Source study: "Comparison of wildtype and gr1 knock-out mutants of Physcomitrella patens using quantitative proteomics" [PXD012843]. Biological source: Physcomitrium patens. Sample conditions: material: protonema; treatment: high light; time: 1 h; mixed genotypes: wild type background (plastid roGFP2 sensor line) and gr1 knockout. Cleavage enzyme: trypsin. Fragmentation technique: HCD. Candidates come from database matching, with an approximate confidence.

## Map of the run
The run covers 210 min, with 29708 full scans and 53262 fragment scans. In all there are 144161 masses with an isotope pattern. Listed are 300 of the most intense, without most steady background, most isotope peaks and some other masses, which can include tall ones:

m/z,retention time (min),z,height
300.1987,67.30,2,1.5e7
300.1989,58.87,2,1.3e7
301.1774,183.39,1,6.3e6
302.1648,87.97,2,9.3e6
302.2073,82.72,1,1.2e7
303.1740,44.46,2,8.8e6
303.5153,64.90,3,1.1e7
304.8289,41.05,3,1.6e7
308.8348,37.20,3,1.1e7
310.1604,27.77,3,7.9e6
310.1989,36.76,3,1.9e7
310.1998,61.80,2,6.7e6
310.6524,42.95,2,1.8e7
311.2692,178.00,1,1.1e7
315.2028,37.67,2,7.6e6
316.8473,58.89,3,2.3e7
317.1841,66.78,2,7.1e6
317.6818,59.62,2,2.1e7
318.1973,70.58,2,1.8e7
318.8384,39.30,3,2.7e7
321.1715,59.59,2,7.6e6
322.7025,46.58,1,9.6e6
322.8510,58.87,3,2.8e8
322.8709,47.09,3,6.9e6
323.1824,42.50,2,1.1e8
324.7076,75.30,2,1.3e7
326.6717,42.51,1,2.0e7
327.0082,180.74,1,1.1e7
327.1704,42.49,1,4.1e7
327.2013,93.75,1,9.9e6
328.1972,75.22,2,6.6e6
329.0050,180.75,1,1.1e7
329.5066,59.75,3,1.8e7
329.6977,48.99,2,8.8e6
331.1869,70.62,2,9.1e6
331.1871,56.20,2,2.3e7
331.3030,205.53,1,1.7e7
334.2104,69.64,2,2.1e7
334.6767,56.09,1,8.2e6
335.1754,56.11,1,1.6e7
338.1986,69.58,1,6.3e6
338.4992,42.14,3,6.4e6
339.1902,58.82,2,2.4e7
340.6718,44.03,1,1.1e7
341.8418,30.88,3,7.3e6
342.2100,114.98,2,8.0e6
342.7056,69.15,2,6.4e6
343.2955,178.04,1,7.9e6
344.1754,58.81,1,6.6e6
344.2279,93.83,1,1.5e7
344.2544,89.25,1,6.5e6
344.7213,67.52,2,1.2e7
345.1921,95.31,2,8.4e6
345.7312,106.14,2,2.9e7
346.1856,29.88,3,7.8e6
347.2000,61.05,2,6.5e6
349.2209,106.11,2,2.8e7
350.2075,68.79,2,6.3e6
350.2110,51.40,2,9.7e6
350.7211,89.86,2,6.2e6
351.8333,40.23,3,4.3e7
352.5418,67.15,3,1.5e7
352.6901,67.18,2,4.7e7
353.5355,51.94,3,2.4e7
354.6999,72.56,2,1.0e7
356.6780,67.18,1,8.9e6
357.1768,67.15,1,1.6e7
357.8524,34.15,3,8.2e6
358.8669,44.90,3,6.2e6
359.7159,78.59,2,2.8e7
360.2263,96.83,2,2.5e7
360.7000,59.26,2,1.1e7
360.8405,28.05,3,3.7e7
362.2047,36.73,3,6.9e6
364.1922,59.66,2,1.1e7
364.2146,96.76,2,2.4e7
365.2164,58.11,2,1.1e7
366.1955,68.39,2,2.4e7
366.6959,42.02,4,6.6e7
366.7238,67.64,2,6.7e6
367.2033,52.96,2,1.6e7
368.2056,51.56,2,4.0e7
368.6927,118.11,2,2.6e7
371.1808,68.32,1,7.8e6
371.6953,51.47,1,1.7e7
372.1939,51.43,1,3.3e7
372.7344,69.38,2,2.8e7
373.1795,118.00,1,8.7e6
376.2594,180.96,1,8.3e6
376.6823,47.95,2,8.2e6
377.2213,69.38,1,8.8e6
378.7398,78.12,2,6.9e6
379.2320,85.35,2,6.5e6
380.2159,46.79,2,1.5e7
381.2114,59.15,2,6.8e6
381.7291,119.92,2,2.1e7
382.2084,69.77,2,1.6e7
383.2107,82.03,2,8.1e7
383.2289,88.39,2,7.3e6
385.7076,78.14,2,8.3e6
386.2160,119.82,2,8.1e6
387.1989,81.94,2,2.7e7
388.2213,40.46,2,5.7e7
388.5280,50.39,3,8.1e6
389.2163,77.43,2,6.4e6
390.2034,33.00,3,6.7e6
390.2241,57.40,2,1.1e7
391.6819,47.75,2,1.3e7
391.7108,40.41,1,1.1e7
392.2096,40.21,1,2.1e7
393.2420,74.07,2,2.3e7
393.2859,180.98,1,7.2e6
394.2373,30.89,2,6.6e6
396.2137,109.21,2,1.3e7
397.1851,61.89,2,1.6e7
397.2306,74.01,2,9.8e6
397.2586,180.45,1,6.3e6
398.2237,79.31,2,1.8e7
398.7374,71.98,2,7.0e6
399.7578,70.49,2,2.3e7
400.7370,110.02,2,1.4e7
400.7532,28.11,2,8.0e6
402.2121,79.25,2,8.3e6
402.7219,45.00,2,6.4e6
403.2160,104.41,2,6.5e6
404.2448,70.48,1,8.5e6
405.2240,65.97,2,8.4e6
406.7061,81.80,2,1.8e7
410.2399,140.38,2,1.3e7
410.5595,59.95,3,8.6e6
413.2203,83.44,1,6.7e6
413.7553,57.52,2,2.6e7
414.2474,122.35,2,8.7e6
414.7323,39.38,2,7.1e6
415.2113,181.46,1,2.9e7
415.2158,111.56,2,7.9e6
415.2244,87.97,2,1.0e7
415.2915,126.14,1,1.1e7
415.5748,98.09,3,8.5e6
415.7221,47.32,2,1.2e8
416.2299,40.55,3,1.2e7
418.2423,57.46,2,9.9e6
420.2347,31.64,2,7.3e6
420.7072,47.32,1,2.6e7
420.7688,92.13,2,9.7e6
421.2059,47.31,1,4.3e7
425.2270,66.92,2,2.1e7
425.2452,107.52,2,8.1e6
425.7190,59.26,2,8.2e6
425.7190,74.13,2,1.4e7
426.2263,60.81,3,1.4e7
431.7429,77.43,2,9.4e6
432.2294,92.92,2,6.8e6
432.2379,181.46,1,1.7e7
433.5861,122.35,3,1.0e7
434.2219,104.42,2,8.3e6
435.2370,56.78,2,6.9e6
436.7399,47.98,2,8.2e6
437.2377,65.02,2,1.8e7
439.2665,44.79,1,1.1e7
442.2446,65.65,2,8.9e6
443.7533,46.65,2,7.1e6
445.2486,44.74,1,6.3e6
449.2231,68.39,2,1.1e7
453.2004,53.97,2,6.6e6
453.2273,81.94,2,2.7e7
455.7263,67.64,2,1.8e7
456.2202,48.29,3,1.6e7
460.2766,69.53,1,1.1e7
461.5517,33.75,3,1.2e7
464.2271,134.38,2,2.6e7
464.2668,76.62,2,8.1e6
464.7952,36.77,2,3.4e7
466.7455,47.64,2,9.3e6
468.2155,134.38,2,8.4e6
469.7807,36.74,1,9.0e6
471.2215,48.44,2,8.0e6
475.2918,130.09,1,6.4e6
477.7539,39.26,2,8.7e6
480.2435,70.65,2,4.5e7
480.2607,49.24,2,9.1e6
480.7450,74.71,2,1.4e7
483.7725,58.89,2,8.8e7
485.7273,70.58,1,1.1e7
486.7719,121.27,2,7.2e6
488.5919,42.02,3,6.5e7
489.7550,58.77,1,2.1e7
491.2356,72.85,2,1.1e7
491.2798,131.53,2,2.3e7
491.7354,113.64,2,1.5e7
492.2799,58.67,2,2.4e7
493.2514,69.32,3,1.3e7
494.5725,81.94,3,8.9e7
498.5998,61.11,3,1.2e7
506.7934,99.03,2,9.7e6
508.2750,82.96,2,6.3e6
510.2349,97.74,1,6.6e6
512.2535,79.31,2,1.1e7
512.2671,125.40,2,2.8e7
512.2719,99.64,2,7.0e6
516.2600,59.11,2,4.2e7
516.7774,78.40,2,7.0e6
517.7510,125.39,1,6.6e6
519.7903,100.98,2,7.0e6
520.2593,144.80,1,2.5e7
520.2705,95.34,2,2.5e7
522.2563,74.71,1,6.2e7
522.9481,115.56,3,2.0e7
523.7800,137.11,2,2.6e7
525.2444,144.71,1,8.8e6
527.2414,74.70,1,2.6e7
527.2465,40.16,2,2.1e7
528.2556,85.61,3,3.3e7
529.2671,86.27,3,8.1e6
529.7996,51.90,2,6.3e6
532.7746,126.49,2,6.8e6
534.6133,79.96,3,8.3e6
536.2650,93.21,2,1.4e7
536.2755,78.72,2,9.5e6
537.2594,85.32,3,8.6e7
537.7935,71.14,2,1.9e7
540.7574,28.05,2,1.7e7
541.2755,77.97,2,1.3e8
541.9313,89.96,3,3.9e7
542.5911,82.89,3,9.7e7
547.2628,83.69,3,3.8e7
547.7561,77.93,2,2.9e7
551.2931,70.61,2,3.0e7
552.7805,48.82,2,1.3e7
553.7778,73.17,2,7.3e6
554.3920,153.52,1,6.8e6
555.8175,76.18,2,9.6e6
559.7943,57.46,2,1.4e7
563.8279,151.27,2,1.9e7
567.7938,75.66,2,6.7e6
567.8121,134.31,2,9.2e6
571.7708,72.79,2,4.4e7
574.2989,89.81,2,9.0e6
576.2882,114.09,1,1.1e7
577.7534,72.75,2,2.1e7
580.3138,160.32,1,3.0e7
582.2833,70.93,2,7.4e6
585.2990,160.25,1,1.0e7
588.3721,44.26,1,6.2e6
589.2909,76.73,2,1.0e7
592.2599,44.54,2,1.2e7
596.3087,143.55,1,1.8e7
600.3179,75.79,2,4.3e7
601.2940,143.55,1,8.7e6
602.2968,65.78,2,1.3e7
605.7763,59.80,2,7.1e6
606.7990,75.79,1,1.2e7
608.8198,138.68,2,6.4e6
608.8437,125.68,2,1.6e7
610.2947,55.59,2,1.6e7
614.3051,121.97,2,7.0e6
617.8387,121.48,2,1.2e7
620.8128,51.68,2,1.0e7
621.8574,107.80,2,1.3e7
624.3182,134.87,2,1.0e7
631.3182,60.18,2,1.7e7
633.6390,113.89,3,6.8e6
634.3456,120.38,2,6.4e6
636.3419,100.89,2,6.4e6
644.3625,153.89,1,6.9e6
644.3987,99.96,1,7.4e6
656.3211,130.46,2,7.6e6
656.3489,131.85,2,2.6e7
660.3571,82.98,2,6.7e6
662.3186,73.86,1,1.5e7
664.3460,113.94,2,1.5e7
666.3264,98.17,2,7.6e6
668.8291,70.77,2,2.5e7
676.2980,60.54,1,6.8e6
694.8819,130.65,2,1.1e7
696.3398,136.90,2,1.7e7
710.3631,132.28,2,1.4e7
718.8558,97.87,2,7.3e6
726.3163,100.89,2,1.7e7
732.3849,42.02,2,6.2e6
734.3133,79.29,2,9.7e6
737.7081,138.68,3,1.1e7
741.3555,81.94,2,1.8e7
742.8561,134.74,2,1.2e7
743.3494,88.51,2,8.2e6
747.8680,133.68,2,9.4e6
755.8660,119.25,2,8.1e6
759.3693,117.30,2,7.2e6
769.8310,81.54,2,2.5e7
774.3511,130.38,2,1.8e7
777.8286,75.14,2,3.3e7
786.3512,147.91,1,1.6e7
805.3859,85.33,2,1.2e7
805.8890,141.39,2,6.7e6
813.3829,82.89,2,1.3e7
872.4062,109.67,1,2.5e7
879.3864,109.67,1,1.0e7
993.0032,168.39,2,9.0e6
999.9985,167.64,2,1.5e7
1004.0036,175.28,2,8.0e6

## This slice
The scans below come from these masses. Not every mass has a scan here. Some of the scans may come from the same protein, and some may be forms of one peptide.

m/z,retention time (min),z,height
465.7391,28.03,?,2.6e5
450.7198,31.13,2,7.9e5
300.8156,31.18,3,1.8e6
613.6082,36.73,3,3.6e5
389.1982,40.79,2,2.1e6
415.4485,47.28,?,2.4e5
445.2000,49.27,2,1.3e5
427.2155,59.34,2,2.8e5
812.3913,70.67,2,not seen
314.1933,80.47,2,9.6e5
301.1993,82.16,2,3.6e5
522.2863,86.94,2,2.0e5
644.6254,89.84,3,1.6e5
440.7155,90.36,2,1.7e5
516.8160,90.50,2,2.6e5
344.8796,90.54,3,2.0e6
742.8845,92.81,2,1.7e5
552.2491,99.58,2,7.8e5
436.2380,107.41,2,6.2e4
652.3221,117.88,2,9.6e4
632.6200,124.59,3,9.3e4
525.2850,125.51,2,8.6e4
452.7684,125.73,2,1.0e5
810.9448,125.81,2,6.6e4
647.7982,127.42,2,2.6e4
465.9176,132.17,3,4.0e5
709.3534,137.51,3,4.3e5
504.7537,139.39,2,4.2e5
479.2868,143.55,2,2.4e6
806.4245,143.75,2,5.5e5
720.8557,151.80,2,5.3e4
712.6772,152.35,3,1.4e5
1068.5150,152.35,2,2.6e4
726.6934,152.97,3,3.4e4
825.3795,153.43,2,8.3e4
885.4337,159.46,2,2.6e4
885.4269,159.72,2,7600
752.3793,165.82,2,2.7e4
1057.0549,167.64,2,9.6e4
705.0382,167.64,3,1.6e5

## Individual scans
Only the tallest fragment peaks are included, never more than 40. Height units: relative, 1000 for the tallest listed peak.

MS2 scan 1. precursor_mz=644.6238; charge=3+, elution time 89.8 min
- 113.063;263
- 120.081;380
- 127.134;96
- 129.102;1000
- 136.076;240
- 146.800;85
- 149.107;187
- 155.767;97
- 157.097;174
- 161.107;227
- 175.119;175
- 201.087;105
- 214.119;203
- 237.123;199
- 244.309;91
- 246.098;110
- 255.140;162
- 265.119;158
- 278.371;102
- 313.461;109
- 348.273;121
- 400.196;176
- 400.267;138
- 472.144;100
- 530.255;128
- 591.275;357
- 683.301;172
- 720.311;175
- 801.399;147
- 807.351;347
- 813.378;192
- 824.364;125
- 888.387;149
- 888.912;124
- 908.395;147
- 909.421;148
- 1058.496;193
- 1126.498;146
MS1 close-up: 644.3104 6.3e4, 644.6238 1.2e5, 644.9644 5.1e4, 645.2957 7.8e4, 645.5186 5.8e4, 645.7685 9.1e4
Putative peptide: GVGAYDKDAFTSEEEASR
Match confidence: 99%
Fragment assignments: 120.081 -> Imm-F, 129.102 -> a2+, 136.076 -> Imm-Y, 157.097 -> b2+, 175.119 -> y1+, 201.087 -> int EA, 214.119 -> b3+, 591.275 -> y5+, 720.311 -> y6+, 807.351 -> y7+, 824.364 -> y14++, 888.387 -> y16++, 908.395 -> y8+, 1126.498 -> y10+

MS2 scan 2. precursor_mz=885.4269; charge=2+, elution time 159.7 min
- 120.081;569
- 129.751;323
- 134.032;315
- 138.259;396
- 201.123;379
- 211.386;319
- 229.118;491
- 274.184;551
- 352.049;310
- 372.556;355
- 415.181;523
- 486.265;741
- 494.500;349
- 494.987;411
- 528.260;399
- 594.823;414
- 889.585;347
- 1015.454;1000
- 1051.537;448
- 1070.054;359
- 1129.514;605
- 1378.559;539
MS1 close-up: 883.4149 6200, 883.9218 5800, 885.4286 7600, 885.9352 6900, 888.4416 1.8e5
Putative peptide: DLADLINPSETDPDVR
Match confidence: 90%
Fragment assignments: 201.123 -> a2+, 229.118 -> b2+, 274.184 -> y2+, 415.181 -> b4+, 486.265 -> y4+, 528.260 -> b5+, 1015.454 -> y9+, 1129.514 -> y10+

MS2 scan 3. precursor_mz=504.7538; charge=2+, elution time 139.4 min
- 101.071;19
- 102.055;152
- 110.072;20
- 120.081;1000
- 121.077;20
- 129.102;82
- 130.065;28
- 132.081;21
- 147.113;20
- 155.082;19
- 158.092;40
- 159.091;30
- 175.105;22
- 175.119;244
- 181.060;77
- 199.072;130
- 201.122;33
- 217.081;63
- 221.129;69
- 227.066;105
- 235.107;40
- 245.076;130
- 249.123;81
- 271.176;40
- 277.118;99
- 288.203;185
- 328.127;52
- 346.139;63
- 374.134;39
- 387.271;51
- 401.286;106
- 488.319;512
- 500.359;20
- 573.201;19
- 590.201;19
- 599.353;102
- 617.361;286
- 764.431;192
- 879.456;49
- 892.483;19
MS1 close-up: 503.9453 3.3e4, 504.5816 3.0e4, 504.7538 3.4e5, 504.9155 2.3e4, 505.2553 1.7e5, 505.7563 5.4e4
Putative peptide: EDFESLLR
Match confidence: 99%
Fragment assignments: 102.055 -> a1+, 120.081 -> Imm-F, 158.092 -> y1-NH3+, 175.119 -> y1+, 201.122 -> int SL, 217.081 -> a2+, 227.066 -> b2-H2O+, 245.076 -> b2+, 249.123 -> int FE-CO, 271.176 -> y2-NH3+, 277.118 -> int FE, 288.203 -> y2+, 374.134 -> b3-H2O+, 401.286 -> y3+, 488.319 -> y4+, 599.353 -> y5-H2O+, 617.361 -> y5+, 764.431 -> y6+, 879.456 -> y7+

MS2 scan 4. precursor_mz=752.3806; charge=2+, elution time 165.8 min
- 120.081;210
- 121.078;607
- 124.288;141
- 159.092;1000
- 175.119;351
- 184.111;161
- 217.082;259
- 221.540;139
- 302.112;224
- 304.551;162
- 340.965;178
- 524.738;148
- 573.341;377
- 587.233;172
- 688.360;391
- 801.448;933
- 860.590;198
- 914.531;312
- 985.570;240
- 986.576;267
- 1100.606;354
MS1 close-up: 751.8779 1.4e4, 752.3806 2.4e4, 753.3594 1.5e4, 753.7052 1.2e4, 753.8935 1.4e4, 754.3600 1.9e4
Putative peptide: TDWDAIIDAEVVR selected as M+1
Match confidence: 99%
Fragment assignments: 159.092 -> Imm-W, 175.119 -> y1+, 217.082 -> b2+, 302.112 -> int DW, 573.341 -> y5+, 688.360 -> y6+, 801.448 -> y7+, 914.531 -> y8+, 985.570 -> y9+, 986.576 -> y9+ iso1, 1100.606 -> y10+

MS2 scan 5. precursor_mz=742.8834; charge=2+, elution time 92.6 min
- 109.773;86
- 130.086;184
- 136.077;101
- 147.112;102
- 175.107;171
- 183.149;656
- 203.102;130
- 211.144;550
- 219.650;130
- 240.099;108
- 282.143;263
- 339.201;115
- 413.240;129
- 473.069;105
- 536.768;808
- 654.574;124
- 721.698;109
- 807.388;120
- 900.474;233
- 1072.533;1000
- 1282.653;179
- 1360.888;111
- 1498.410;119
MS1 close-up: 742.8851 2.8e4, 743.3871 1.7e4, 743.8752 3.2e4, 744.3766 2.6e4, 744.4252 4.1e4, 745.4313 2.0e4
Putative peptide: TTPLPLQNEDAASK
Match confidence: 60%
Fragment assignments: 130.086 -> y1-NH3+, 147.112 -> y1+, 175.107 -> a2+, 183.149 -> int PL-CO, 203.102 -> b2+, 211.144 -> int PL, 282.143 -> b3-H2O+, 339.201 -> int PLQ, 413.240 -> b4+, 536.768 -> y10++, 1072.533 -> y10+, 1282.653 -> y12+

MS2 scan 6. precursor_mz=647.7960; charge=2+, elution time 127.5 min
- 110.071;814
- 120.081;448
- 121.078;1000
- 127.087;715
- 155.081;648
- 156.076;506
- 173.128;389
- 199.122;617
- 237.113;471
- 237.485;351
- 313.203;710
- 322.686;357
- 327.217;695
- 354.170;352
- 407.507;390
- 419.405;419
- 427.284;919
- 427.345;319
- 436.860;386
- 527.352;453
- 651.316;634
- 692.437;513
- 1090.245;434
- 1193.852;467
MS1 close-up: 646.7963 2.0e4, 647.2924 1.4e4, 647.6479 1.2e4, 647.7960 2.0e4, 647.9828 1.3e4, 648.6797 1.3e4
Putative peptide: unidentified

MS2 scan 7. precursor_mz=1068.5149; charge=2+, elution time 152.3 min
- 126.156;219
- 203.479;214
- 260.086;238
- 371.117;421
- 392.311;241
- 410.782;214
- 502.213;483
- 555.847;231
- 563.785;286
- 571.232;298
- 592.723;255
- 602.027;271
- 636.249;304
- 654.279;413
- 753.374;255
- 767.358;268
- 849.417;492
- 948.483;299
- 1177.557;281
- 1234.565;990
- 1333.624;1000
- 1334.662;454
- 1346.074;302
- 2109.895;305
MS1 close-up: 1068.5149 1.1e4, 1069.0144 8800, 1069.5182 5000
Putative peptide: DGSELSTIVGNDVSEQMVQK
Match confidence: 90%
Fragment assignments: 260.086 -> b3+, 371.117 -> b4-H2O+, 502.213 -> b5+, 571.232 -> b6-H2O+, 849.417 -> y7+, 948.483 -> y8+, 1177.557 -> y10+, 1234.565 -> y11+, 1333.624 -> y12+

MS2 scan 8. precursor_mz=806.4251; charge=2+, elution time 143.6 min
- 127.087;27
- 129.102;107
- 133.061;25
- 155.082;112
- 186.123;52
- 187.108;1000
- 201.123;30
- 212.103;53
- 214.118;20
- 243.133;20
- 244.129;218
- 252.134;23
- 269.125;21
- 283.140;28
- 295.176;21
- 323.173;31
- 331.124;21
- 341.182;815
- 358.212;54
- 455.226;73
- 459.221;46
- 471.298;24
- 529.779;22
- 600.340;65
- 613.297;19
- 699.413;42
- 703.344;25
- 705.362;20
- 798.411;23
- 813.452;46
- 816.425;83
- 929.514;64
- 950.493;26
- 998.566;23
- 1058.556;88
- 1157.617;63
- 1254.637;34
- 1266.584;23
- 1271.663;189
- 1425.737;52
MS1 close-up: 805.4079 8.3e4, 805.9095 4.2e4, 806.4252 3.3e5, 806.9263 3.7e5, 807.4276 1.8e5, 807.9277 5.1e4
Putative peptide: ASDGKPFILEVNPGPA
Match confidence: 99%
Fragment assignments: 127.087 -> int PG-CO, 155.082 -> int PG, 186.123 -> int GK, 187.108 -> y2+, 212.103 -> int NP, 214.118 -> int VN, 243.133 -> int LE, 244.129 -> y3+, 252.134 -> int PGP, 269.125 -> int NPG, 323.173 -> y4-H2O+, 331.124 -> b4+, 341.182 -> y4+, 358.212 -> int PFI, 455.226 -> y5+, 459.221 -> b5+, 471.298 -> int PFIL, 529.779 -> b10++, 600.340 -> int PFILE, 703.344 -> b7+, 798.411 -> b8-H2O+, 816.425 -> b8+, 929.514 -> b9+, 1058.556 -> b10+, 1157.617 -> b11+, 1254.637 -> b12-NH3+, 1271.663 -> b12+, 1425.737 -> b14+

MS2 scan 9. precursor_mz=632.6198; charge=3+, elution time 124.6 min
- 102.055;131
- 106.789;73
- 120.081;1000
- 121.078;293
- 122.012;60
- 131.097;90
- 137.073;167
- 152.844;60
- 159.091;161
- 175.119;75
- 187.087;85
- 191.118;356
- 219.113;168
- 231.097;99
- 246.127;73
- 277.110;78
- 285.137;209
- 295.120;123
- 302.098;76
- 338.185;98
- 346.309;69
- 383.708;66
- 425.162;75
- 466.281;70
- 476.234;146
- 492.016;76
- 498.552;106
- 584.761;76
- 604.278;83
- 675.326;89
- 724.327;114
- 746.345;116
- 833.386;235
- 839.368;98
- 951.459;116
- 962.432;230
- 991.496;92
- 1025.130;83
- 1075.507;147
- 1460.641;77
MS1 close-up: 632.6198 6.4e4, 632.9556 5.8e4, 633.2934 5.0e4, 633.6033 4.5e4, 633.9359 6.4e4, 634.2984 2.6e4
Putative peptide: FATEADDALESAAHEYR
Match confidence: 99%
Fragment assignments: 102.055 -> Imm-E, 120.081 -> Imm-F, 175.119 -> y1+, 191.118 -> a2+, 219.113 -> b2+, 231.097 -> int TE, 302.098 -> int ADD, 338.185 -> y2+, 604.278 -> y4+, 675.326 -> y5+, 724.327 -> y13++, 746.345 -> y6+, 833.386 -> y7+, 839.368 -> y15++, 962.432 -> y8+, 1075.507 -> y9+

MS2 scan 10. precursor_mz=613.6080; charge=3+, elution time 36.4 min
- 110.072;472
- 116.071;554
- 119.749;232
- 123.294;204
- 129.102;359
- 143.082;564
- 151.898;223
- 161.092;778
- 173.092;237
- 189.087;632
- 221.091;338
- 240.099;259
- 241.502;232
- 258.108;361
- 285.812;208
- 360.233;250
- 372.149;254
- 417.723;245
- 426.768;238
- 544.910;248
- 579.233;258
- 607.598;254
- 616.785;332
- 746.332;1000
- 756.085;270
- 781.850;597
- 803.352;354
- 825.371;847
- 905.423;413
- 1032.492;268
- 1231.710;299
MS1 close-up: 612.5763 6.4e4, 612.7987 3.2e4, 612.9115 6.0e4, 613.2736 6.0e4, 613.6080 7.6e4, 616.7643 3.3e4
Putative peptide: STSASGDEATKEEESGPR selected as M+1
Match confidence: 90%
Fragment assignments: 161.092 -> a2+, 173.092 -> int AT, 189.087 -> b2+, 258.108 -> b3-H2O+, 607.598 -> parent-NH3+++, 616.785 -> y11++, 746.332 -> y14++, 781.850 -> y15++, 803.352 -> y7+, 825.371 -> y16++, 1032.492 -> y9+

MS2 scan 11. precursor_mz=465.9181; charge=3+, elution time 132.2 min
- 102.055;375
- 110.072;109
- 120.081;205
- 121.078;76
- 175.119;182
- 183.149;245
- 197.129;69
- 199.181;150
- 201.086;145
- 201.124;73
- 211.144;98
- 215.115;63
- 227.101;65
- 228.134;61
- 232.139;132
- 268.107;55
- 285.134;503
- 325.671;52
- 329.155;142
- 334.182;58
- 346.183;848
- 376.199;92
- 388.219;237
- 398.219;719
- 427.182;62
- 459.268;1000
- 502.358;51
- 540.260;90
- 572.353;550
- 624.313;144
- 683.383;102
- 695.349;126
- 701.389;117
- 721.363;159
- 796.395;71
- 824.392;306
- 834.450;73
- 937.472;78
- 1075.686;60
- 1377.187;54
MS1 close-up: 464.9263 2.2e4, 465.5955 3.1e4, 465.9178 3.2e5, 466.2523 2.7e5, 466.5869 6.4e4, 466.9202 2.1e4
Putative peptide: FHLPEAELLNGR
Match confidence: 99%
Fragment assignments: 102.055 -> Imm-E, 110.072 -> Imm-H, 120.081 -> Imm-F, 175.119 -> y1+, 183.149 -> int LP-CO, 201.086 -> int EA, 211.144 -> int LP, 215.115 -> y2-NH3+, 227.101 -> int PE, 228.134 -> int LN, 232.139 -> y2+, 285.134 -> b2+, 329.155 -> y3-NH3+, 346.183 -> y3+, 398.219 -> b3+, 427.182 -> int PEAE, 459.268 -> y4+, 572.353 -> y5+, 624.313 -> b5+, 683.383 -> y6-H2O+, 695.349 -> b6+, 701.389 -> y6+, 796.395 -> a7+, 824.392 -> b7+, 937.472 -> b8+

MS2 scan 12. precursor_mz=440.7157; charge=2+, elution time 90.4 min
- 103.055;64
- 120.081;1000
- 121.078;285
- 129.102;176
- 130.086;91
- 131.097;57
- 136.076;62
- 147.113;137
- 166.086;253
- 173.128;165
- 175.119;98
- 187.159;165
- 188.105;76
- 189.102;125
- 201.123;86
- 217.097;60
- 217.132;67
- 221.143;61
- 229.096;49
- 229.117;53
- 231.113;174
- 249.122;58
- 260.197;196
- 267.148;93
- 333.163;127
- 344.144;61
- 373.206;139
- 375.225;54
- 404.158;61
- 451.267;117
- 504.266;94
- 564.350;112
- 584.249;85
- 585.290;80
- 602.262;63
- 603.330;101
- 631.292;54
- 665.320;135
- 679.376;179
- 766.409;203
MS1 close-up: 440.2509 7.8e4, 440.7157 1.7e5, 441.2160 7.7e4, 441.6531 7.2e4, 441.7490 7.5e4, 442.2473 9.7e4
Putative peptide: C[Carbamidomethyl]KDPTLF
Match confidence: 35%
Fragment assignments: 120.081 -> Imm-F, 166.086 -> y1+, 404.158 -> b3+, 584.249 -> b5-H2O+, 602.262 -> b5+

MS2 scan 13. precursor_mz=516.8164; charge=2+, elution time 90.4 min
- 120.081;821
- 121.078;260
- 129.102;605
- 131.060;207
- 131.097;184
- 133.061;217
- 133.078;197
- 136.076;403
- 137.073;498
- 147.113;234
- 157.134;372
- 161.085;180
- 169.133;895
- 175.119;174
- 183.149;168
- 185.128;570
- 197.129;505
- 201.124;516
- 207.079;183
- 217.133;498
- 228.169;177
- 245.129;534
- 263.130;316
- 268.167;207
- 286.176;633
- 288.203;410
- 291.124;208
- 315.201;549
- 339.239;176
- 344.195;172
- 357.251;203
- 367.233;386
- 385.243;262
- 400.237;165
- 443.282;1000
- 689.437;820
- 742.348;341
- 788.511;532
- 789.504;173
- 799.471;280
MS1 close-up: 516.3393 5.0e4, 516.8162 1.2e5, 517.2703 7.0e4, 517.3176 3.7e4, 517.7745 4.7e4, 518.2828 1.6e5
Putative peptide: FPVFVKPAK
Match confidence: 99%
Fragment assignments: 120.081 -> Imm-F, 129.102 -> y1-H2O+, 147.113 -> y1+, 201.124 -> y2-NH3+, 217.133 -> a2+, 245.129 -> b2+, 315.201 -> y3+, 344.195 -> b3+, 443.282 -> y8++, 689.437 -> y6+, 788.511 -> y7+

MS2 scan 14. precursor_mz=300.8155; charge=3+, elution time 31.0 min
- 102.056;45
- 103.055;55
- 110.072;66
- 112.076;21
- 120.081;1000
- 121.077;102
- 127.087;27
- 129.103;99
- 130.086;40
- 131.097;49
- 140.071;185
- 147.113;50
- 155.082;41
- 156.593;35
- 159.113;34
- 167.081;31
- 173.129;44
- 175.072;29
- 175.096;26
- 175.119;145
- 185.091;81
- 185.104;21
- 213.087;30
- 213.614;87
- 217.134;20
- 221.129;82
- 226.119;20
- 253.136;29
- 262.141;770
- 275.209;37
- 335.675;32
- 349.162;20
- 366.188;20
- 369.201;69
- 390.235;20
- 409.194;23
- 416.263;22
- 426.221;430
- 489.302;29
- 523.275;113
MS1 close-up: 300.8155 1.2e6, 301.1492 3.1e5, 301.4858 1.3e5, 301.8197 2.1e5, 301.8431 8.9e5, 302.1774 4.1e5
Putative peptide: ETFPGGHR
Match confidence: 99%
Fragment assignments: 102.056 -> a1+, 110.072 -> Imm-H, 120.081 -> Imm-F, 127.087 -> int PG-CO, 155.082 -> int PG, 156.593 -> y2++, 175.096 -> y5+++, 175.119 -> y1+, 185.104 -> y3++, 213.087 -> b2-H2O+, 213.614 -> y4++, 262.141 -> y5++, 335.675 -> y6++, 349.162 -> int PGGH, 369.201 -> y3+, 409.194 -> y4-NH3+, 426.221 -> y4+, 523.275 -> y5+

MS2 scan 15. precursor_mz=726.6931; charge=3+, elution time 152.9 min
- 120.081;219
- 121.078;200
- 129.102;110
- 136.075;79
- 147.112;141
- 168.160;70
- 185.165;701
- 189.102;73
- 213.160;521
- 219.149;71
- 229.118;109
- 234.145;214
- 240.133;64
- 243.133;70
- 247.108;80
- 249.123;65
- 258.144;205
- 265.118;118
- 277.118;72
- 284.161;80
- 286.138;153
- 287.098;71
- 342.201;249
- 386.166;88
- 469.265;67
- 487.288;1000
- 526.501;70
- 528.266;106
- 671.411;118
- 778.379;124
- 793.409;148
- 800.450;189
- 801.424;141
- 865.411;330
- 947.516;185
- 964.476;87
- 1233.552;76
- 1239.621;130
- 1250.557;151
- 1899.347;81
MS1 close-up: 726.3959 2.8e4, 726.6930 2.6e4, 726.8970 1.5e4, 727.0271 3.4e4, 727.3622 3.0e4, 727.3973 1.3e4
Putative peptide: DGIELSTIVGNDVSEQM[Oxidation]VQK
Match confidence: 90%
Fragment assignments: 129.102 -> y1-H2O+, 147.112 -> y1+, 258.144 -> a3+, 286.138 -> b3+, 287.098 -> int GND, 386.166 -> int VGND, 528.266 -> b5+, 778.379 -> y6+, 865.411 -> y7+, 964.476 -> y8+, 1233.552 -> y11-NH3+, 1250.557 -> y11+

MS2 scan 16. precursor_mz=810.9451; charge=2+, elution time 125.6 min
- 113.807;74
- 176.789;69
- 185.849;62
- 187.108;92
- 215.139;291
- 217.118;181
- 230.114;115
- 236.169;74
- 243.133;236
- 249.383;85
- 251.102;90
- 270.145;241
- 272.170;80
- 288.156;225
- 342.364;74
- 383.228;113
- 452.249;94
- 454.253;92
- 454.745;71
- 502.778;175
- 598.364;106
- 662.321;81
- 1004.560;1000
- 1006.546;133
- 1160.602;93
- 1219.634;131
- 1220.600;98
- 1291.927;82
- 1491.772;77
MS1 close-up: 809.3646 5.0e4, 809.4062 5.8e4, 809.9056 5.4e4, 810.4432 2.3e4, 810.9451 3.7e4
Putative peptide: SVTLSQPPPDNVIPR selected as M+1
Match confidence: 99%
Fragment assignments: 187.108 -> b2+, 215.139 -> int TL, 270.145 -> b3-H2O+, 272.170 -> y2+, 288.156 -> b3+, 383.228 -> b4-H2O+, 454.253 -> y8++, 502.778 -> y9++, 598.364 -> y5+, 1004.560 -> y9+, 1219.634 -> y11+

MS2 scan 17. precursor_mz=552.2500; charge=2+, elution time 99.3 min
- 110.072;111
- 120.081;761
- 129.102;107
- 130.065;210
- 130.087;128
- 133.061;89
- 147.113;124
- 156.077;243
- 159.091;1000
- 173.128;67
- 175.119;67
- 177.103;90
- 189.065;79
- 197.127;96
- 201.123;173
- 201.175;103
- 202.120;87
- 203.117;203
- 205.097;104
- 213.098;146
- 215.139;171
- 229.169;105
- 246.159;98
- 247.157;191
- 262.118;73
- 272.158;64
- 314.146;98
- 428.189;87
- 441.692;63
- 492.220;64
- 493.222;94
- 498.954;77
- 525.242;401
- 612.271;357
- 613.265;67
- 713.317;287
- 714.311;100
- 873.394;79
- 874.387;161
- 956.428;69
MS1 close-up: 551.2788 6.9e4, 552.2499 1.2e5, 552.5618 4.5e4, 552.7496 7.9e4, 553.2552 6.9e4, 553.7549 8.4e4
Putative peptide: FGWTSPNTGH
Match confidence: 99%
Fragment assignments: 110.072 -> Imm-H, 120.081 -> Imm-F, 156.077 -> y1+, 159.091 -> Imm-W, 177.103 -> a2+, 205.097 -> b2+, 213.098 -> y2+, 314.146 -> y3+, 428.189 -> y4+, 441.692 -> y8-NH3++, 492.220 -> b4+, 525.242 -> y5+, 612.271 -> y6+, 713.317 -> y7+, 873.394 -> b8-H2O+, 956.428 -> y9+

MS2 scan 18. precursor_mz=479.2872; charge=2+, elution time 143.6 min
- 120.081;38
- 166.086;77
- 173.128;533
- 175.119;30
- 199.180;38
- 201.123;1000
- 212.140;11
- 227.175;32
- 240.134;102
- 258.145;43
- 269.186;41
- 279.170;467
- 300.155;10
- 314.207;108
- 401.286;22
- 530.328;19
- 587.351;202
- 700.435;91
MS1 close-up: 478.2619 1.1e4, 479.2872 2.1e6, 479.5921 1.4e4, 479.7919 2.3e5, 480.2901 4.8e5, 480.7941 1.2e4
Putative peptide: GSLIGEILR
Match confidence: 90%
Fragment assignments: 175.119 -> y1+, 240.134 -> b3-H2O+, 258.145 -> b3+, 401.286 -> y3+, 530.328 -> y4+, 587.351 -> y5+, 700.435 -> y6+

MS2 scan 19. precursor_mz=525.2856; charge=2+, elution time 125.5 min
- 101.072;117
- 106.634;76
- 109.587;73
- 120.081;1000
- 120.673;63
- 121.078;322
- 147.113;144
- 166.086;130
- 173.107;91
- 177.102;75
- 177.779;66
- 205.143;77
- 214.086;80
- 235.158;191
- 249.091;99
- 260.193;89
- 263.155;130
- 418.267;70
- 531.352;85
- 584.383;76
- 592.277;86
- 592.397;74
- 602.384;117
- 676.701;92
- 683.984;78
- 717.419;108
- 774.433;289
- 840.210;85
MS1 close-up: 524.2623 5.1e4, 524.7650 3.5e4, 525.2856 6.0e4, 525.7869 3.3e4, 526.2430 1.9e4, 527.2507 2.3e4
Putative peptide: GAFGDAIASIK
Match confidence: 99%
Fragment assignments: 101.072 -> a2+, 120.081 -> Imm-F, 147.113 -> y1+, 260.193 -> y2+, 418.267 -> y4+, 531.352 -> y5+, 584.383 -> y6-H2O+, 602.384 -> y6+, 717.419 -> y7+, 774.433 -> y8+

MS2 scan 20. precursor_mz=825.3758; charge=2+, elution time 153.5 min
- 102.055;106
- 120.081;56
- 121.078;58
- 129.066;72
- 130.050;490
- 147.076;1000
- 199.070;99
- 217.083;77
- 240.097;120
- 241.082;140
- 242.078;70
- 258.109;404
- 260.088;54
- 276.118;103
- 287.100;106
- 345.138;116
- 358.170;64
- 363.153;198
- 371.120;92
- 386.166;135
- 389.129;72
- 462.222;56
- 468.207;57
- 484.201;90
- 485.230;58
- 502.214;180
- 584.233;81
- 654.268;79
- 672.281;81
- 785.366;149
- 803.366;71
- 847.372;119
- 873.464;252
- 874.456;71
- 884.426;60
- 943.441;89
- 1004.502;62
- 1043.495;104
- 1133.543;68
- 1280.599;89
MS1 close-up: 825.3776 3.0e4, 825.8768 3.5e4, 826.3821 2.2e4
Putative peptide: DGSELSTIVGNDVSEQ
Match confidence: 99%
Fragment assignments: 102.055 -> Imm-E, 129.066 -> y1-H2O+, 130.050 -> y1-NH3+, 147.076 -> y1+, 199.070 -> int SE-H2O, 217.083 -> int SE, 242.078 -> b3-H2O+, 258.109 -> y2-H2O+, 260.088 -> b3+, 276.118 -> y2+, 287.100 -> int GND, 345.138 -> y3-H2O+, 363.153 -> y3+, 371.120 -> b4-H2O+, 386.166 -> int VGND, 389.129 -> b4+, 462.222 -> y4+, 484.201 -> b5-H2O+, 502.214 -> b5+, 672.281 -> b7-H2O+, 785.366 -> b8-H2O+, 803.366 -> b8+, 847.372 -> y8+, 884.426 -> b9-H2O+, 943.441 -> y9-NH3+, 1043.495 -> y10-H2O+

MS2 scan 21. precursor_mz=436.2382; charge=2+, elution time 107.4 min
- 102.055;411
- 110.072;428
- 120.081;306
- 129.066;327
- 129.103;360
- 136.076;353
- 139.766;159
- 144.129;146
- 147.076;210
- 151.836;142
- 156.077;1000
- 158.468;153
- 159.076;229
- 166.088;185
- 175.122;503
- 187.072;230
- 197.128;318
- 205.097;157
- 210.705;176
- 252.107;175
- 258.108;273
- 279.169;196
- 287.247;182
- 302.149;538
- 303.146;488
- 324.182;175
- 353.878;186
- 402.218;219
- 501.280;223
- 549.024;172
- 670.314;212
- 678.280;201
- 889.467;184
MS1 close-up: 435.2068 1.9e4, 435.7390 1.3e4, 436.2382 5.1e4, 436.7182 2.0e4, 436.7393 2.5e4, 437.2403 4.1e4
Putative peptide: AGEIVVFH
Match confidence: 99%
Fragment assignments: 102.055 -> Imm-E, 110.072 -> Imm-H, 120.081 -> Imm-F, 129.066 -> b2+, 156.077 -> y1+, 258.108 -> b3+, 303.146 -> y2+, 402.218 -> y3+, 501.280 -> y4+

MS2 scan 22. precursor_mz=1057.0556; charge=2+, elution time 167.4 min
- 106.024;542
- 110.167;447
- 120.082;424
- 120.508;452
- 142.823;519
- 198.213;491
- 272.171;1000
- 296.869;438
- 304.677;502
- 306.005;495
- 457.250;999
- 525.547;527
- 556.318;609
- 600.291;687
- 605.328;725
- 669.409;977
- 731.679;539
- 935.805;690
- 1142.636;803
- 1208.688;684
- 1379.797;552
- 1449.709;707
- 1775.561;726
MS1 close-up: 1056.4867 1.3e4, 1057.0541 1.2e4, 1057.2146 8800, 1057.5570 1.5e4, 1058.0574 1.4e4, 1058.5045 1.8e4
Putative peptide: AGELSAAELENLM[Oxidation]VIVANPR
Match confidence: 90%
Fragment assignments: 272.171 -> y2+, 457.250 -> y4+, 556.318 -> y5+, 600.291 -> b7+, 669.409 -> y6+, 1142.636 -> y10+

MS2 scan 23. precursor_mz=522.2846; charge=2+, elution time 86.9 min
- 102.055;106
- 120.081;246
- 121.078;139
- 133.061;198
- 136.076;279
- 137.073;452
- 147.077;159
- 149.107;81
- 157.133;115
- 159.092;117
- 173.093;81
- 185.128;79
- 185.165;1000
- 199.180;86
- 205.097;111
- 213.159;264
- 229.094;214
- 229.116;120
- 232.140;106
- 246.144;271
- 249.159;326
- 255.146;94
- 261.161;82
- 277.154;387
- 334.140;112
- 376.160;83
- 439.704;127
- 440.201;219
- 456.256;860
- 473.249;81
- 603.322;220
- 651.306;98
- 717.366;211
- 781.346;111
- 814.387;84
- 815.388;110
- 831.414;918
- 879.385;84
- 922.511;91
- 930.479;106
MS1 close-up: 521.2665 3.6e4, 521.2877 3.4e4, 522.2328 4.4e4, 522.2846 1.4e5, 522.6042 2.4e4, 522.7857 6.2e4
Putative peptide: LVNNFPSPR
Match confidence: 99%
Fragment assignments: 120.081 -> Imm-F, 185.165 -> a2+, 213.159 -> b2+, 229.094 -> int NN, 255.146 -> y2-NH3+, 376.160 -> int NNF, 456.256 -> y4+, 603.322 -> y5+, 717.366 -> y6+, 814.387 -> y7-NH3+, 831.414 -> y7+, 930.479 -> y8+

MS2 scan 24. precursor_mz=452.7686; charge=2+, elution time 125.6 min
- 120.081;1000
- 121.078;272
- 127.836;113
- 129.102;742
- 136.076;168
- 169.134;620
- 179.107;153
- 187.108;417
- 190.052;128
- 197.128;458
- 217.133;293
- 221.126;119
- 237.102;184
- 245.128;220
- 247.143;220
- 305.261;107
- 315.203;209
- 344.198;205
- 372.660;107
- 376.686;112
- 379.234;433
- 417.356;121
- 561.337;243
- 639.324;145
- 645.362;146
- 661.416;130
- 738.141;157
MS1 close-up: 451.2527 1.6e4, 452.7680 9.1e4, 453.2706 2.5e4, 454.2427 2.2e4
Compared with scan 13, this peptide measures about 128.10 Da lighter. The peaks in common include that scan's b2+ and b3+. Shifted by that mass, divided by the ion's charge: scan 13's y3+ to 187.108 (y2+ here), y6+ to 561.337 (y5+ here), y8++ to 379.234 (y7++ here).
Putative peptide: FPVFVKPA
Match confidence: 98%
Fragment assignments: 120.081 -> Imm-F, 169.134 -> int PV-CO, 187.108 -> y2+, 197.128 -> int PV, 217.133 -> a2+, 245.128 -> b2+, 247.143 -> int VF, 315.203 -> y3+, 344.198 -> b3+, 379.234 -> y7++, 561.337 -> y5+

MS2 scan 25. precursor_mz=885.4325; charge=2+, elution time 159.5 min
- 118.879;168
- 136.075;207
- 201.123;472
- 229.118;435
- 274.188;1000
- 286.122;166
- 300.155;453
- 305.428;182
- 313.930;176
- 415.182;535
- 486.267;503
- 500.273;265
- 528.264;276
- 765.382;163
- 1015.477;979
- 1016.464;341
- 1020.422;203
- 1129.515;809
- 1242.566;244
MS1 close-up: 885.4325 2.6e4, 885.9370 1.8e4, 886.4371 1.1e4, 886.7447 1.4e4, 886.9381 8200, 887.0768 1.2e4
The same precursor as scan 2 and at about the same time. The peaks in common include that scan's b2+, b4+, b5+, y2+, y4+, y9+ and y10+.
Putative peptide: DLADLINPSETDPDVR
Match confidence: 99%
Fragment assignments: 201.123 -> a2+, 229.118 -> b2+, 274.188 -> y2+, 300.155 -> b3+, 415.182 -> b4+, 486.267 -> y4+, 500.273 -> a5+, 528.264 -> b5+, 1015.477 -> y9+, 1129.515 -> y10+

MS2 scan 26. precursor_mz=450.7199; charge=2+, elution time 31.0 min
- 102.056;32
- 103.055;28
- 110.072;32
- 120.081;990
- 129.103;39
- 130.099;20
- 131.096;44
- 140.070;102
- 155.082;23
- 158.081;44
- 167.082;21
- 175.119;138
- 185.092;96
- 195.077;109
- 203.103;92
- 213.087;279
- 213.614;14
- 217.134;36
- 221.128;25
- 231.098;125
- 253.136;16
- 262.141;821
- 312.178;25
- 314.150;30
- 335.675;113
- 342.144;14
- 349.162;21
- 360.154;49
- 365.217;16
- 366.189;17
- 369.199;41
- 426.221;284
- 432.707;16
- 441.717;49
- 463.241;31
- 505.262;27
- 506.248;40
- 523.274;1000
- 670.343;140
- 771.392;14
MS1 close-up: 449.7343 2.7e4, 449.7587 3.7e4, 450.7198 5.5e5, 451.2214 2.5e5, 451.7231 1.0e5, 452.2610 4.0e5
Same neutral mass as scan 14, at another charge and at about the same time. Shared peaks include scan 14's y1+, y3+, y4+, y4++, y5+, y5++ and y6++.
Putative peptide: ETFPGGHR
Match confidence: 99%
Fragment assignments: 102.056 -> a1+, 110.072 -> Imm-H, 120.081 -> Imm-F, 155.082 -> int PG, 175.119 -> y1+, 203.103 -> a2+, 213.087 -> b2-H2O+, 213.614 -> y4++, 231.098 -> b2+, 262.141 -> y5++, 312.178 -> y2+, 335.675 -> y6++, 349.162 -> int PGGH, 360.154 -> b3-H2O+, 369.199 -> y3+, 426.221 -> y4+, 441.717 -> parent-H2O++, 506.248 -> y5-NH3+, 523.274 -> y5+, 670.343 -> y6+, 771.392 -> y7+

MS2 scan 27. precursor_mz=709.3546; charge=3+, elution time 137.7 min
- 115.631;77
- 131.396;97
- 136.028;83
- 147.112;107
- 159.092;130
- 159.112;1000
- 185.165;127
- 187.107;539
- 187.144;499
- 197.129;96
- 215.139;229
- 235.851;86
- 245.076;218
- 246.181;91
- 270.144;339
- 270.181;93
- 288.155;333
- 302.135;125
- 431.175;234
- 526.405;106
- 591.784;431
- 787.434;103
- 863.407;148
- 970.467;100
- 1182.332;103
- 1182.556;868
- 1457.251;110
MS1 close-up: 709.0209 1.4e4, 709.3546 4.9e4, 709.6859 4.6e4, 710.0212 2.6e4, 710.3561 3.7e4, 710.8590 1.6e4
Putative peptide: SVTISVDEIPDSHNEAWVK
Match confidence: 90%
Fragment assignments: 147.112 -> y1+, 159.092 -> Imm-W, 159.112 -> a2+, 187.107 -> b2+, 187.144 -> int TI-CO, 197.129 -> int TI-H2O, 215.139 -> int TI, 245.076 -> int DE, 246.181 -> y2+, 270.144 -> b3-H2O+, 288.155 -> b3+, 302.135 -> int SVD, 431.175 -> int SVDE, 591.784 -> y10++, 863.407 -> y15++, 970.467 -> y8+, 1182.556 -> y10+

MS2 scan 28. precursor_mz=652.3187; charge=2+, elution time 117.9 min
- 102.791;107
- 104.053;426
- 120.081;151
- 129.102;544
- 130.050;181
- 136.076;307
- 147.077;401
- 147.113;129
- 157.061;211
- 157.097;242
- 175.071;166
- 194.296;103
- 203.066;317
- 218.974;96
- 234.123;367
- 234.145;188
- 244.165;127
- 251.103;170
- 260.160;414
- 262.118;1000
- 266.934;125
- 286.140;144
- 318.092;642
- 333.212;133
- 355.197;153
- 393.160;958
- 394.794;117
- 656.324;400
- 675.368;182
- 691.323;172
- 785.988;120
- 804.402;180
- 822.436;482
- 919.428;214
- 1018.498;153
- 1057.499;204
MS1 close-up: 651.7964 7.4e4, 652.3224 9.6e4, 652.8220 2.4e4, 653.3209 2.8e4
Putative peptide: GVEVDLSSNMPR
Match confidence: 90%
Fragment assignments: 104.053 -> Imm-M, 129.102 -> a2+, 157.097 -> b2+, 286.140 -> b3+, 691.323 -> y6+, 804.402 -> y7+, 919.428 -> y8+, 1018.498 -> y9+

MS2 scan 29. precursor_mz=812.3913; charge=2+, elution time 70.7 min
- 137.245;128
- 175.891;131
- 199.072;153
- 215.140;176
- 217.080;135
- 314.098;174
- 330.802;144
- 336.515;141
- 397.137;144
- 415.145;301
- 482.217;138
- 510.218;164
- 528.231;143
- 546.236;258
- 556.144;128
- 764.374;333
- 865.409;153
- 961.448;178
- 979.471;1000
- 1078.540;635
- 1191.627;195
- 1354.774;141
Putative peptide: ESDTLVGGTPTSSTGSK
Match confidence: 90%
Fragment assignments: 199.072 -> b2-H2O+, 217.080 -> b2+, 314.098 -> b3-H2O+, 415.145 -> b4-H2O+, 528.231 -> b5-H2O+, 546.236 -> b5+, 764.374 -> y8+, 865.409 -> y9+, 961.448 -> y11-H2O+, 979.471 -> y11+, 1078.540 -> y12+, 1191.627 -> y13+

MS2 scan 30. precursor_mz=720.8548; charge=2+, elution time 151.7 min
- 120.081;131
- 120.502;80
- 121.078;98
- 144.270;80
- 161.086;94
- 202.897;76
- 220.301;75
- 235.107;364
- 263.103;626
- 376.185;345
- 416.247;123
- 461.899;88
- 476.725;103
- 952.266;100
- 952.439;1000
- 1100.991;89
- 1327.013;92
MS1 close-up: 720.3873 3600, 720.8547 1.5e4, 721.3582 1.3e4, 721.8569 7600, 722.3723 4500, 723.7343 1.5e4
Putative peptide: DFLLPSDEYSVR
Match confidence: 90%
Fragment assignments: 120.081 -> Imm-F, 235.107 -> a2+, 263.103 -> b2+, 376.185 -> b3+, 476.725 -> y8++, 952.439 -> y8+

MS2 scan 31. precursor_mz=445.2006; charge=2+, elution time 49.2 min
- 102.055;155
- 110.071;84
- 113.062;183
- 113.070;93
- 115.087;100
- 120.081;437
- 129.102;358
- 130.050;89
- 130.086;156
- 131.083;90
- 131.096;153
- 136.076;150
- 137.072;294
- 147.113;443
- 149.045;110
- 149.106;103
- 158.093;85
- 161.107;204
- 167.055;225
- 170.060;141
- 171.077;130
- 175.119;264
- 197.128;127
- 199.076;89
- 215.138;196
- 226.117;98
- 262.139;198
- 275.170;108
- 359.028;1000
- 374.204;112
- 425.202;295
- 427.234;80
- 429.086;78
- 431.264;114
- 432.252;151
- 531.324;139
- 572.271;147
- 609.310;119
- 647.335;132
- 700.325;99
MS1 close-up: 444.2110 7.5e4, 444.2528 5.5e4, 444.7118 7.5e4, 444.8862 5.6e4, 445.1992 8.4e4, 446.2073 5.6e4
Putative peptide: ESTFYDK
Match confidence: 98%
Fragment assignments: 102.055 -> a1+, 120.081 -> Imm-F, 129.102 -> y1-H2O+, 130.086 -> y1-NH3+, 136.076 -> Imm-Y, 147.113 -> y1+, 262.139 -> y2+, 425.202 -> y3+, 572.271 -> y4+

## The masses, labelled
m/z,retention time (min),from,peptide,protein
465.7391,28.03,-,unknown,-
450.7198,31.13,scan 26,ETFPGGHR,ATP-grasp domain-containing protein (A0A2K1IK56)
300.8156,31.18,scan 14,ETFPGGHR,ATP-grasp domain-containing protein (A0A2K1IK56)
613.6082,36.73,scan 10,STSASGDEATKEEESGPR selected as M+1,Bicarbonate transporter-like transmembrane domain-containing protein (A0A7I4ATU0)
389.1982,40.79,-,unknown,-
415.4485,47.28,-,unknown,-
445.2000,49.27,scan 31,ESTFYDK,LHC-related protein (A9SHE3)
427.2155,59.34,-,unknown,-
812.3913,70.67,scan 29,ESDTLVGGTPTSSTGSK,LHC-related protein (A9SHE3)
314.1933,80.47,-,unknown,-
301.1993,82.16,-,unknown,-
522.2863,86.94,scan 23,LVNNFPSPR,Bicarbonate transporter-like transmembrane domain-containing protein (A0A7I4ATU0)
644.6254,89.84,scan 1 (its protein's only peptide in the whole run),GVGAYDKDAFTSEEEASR,"Protein TIC 21, chloroplastic (A0A2K1JYC6) (rests on one peptide)"
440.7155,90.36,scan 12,C[Carbamidomethyl]KDPTLF (only a guess),"a variant or close relative of ATP-grasp domain-containing protein (A0A2K1IK56), if the peptide is right"
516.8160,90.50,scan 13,FPVFVKPAK,ATP-grasp domain-containing protein (A0A2K1IK56)
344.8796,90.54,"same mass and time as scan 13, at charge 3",FPVFVKPAK,ATP-grasp domain-containing protein (A0A2K1IK56)
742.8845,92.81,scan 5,TTPLPLQNEDAASK (uncertain),"LHC-related protein (A9SHE3), if the peptide is right"
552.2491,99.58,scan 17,FGWTSPNTGH,ATP-grasp domain-containing protein (A0A2K1IK56)
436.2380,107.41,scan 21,AGEIVVFH,Signal peptidase complex catalytic subunit SEC11 (A9T0A6)
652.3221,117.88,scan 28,GVEVDLSSNMPR,Red chlorophyll catabolite reductase (A0A2K1JBT6)
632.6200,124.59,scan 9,FATEADDALESAAHEYR,Uncharacterized protein (A0A2K1JBD0)
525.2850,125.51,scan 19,GAFGDAIASIK,Signal peptidase complex catalytic subunit SEC11 (A9T0A6)
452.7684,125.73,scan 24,FPVFVKPA,ATP-grasp domain-containing protein (A0A2K1IK56)
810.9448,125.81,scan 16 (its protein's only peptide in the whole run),SVTLSQPPPDNVIPR selected as M+1,"Protein TIC 21, chloroplastic (A0A2K1JYC6) (rests on one peptide)"
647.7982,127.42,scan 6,unknown,-
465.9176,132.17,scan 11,FHLPEAELLNGR,LHC-related protein (A9SHE3)
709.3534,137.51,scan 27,SVTISVDEIPDSHNEAWVK,a variant or close relative of ATP-grasp domain-containing protein (A0A2K1IK56)
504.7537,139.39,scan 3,EDFESLLR,Thioredoxin domain-containing protein (A0A2K1JMR9)
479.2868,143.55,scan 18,GSLIGEILR,Thioredoxin domain-containing protein (A0A2K1JMR9)
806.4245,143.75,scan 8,ASDGKPFILEVNPGPA,ATP-grasp domain-containing protein (A0A2K1IK56)
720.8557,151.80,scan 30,DFLLPSDEYSVR,Uncharacterized protein (A0A2K1JBD0)
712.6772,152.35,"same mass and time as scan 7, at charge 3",DGSELSTIVGNDVSEQMVQK,ATP-grasp domain-containing protein (A0A2K1IK56)
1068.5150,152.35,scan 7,DGSELSTIVGNDVSEQMVQK,ATP-grasp domain-containing protein (A0A2K1IK56)
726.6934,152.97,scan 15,DGIELSTIVGNDVSEQM[Oxidation]VQK,a variant or close relative of ATP-grasp domain-containing protein (A0A2K1IK56)
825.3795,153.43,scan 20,DGSELSTIVGNDVSEQ,ATP-grasp domain-containing protein (A0A2K1IK56)
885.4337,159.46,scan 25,DLADLINPSETDPDVR,Red chlorophyll catabolite reductase (A0A2K1JBT6)
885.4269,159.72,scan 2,DLADLINPSETDPDVR,Red chlorophyll catabolite reductase (A0A2K1JBT6)
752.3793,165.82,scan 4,TDWDAIIDAEVVR selected as M+1,a variant or close relative of LHC-related protein (A9SHE3)
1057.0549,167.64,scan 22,AGELSAAELENLM[Oxidation]VIVANPR,Ribosomal protein S18 (A0A2K1IDD7)
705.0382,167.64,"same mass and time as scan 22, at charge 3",AGELSAAELENLM[Oxidation]VIVANPR,Ribosomal protein S18 (A0A2K1IDD7)

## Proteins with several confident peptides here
- Scans 1 and 16: 2 peptides of Protein TIC 21, chloroplastic (LOC112287308, A0A2K1JYC6). These scans cover residues 91-108 and 287-301 of its 303 residues.
- Scans 2, 25 and 28: 2 peptides of Red chlorophyll catabolite reductase (LOC112292462, A0A2K1JBT6). These scans cover residues 104-119 and 310-321 of its 339 residues.
- Scans 3 and 18: 2 peptides of Thioredoxin domain-containing protein (LOC112290498, A0A2K1JMR9). These scans cover residues 209-216 and 301-309 of its 316 residues.
- Scans 4, 11, 29 and 31: 4 peptides of LHC-related protein (LOC112291867, A9SHE3) or of its close relatives. Scan 5 may belong here too.
- Scans 7, 8, 13, 14, 15, 17, 20, 24, 26 and 27: 9 peptides of ATP-grasp domain-containing protein (PHYPA_028352, A0A2K1IK56) or of its close relatives. Scan 12 may belong here too.
- Scans 9 and 30: 2 peptides of Uncharacterized protein (LOC112292842, A0A2K1JBD0). These scans cover residues 324-340 and 421-432 of its 604 residues.
- Scans 10 and 23: 2 peptides of Bicarbonate transporter-like transmembrane domain-containing protein (LOC112291869, A0A7I4ATU0). These scans cover residues 424-432 and 481-498 of its 632 residues.
- Scans 19 and 21: 2 peptides of Signal peptidase complex catalytic subunit SEC11 (LOC112288063, A9T0A6). These scans cover residues 2-12 and 79-86 of its 180 residues.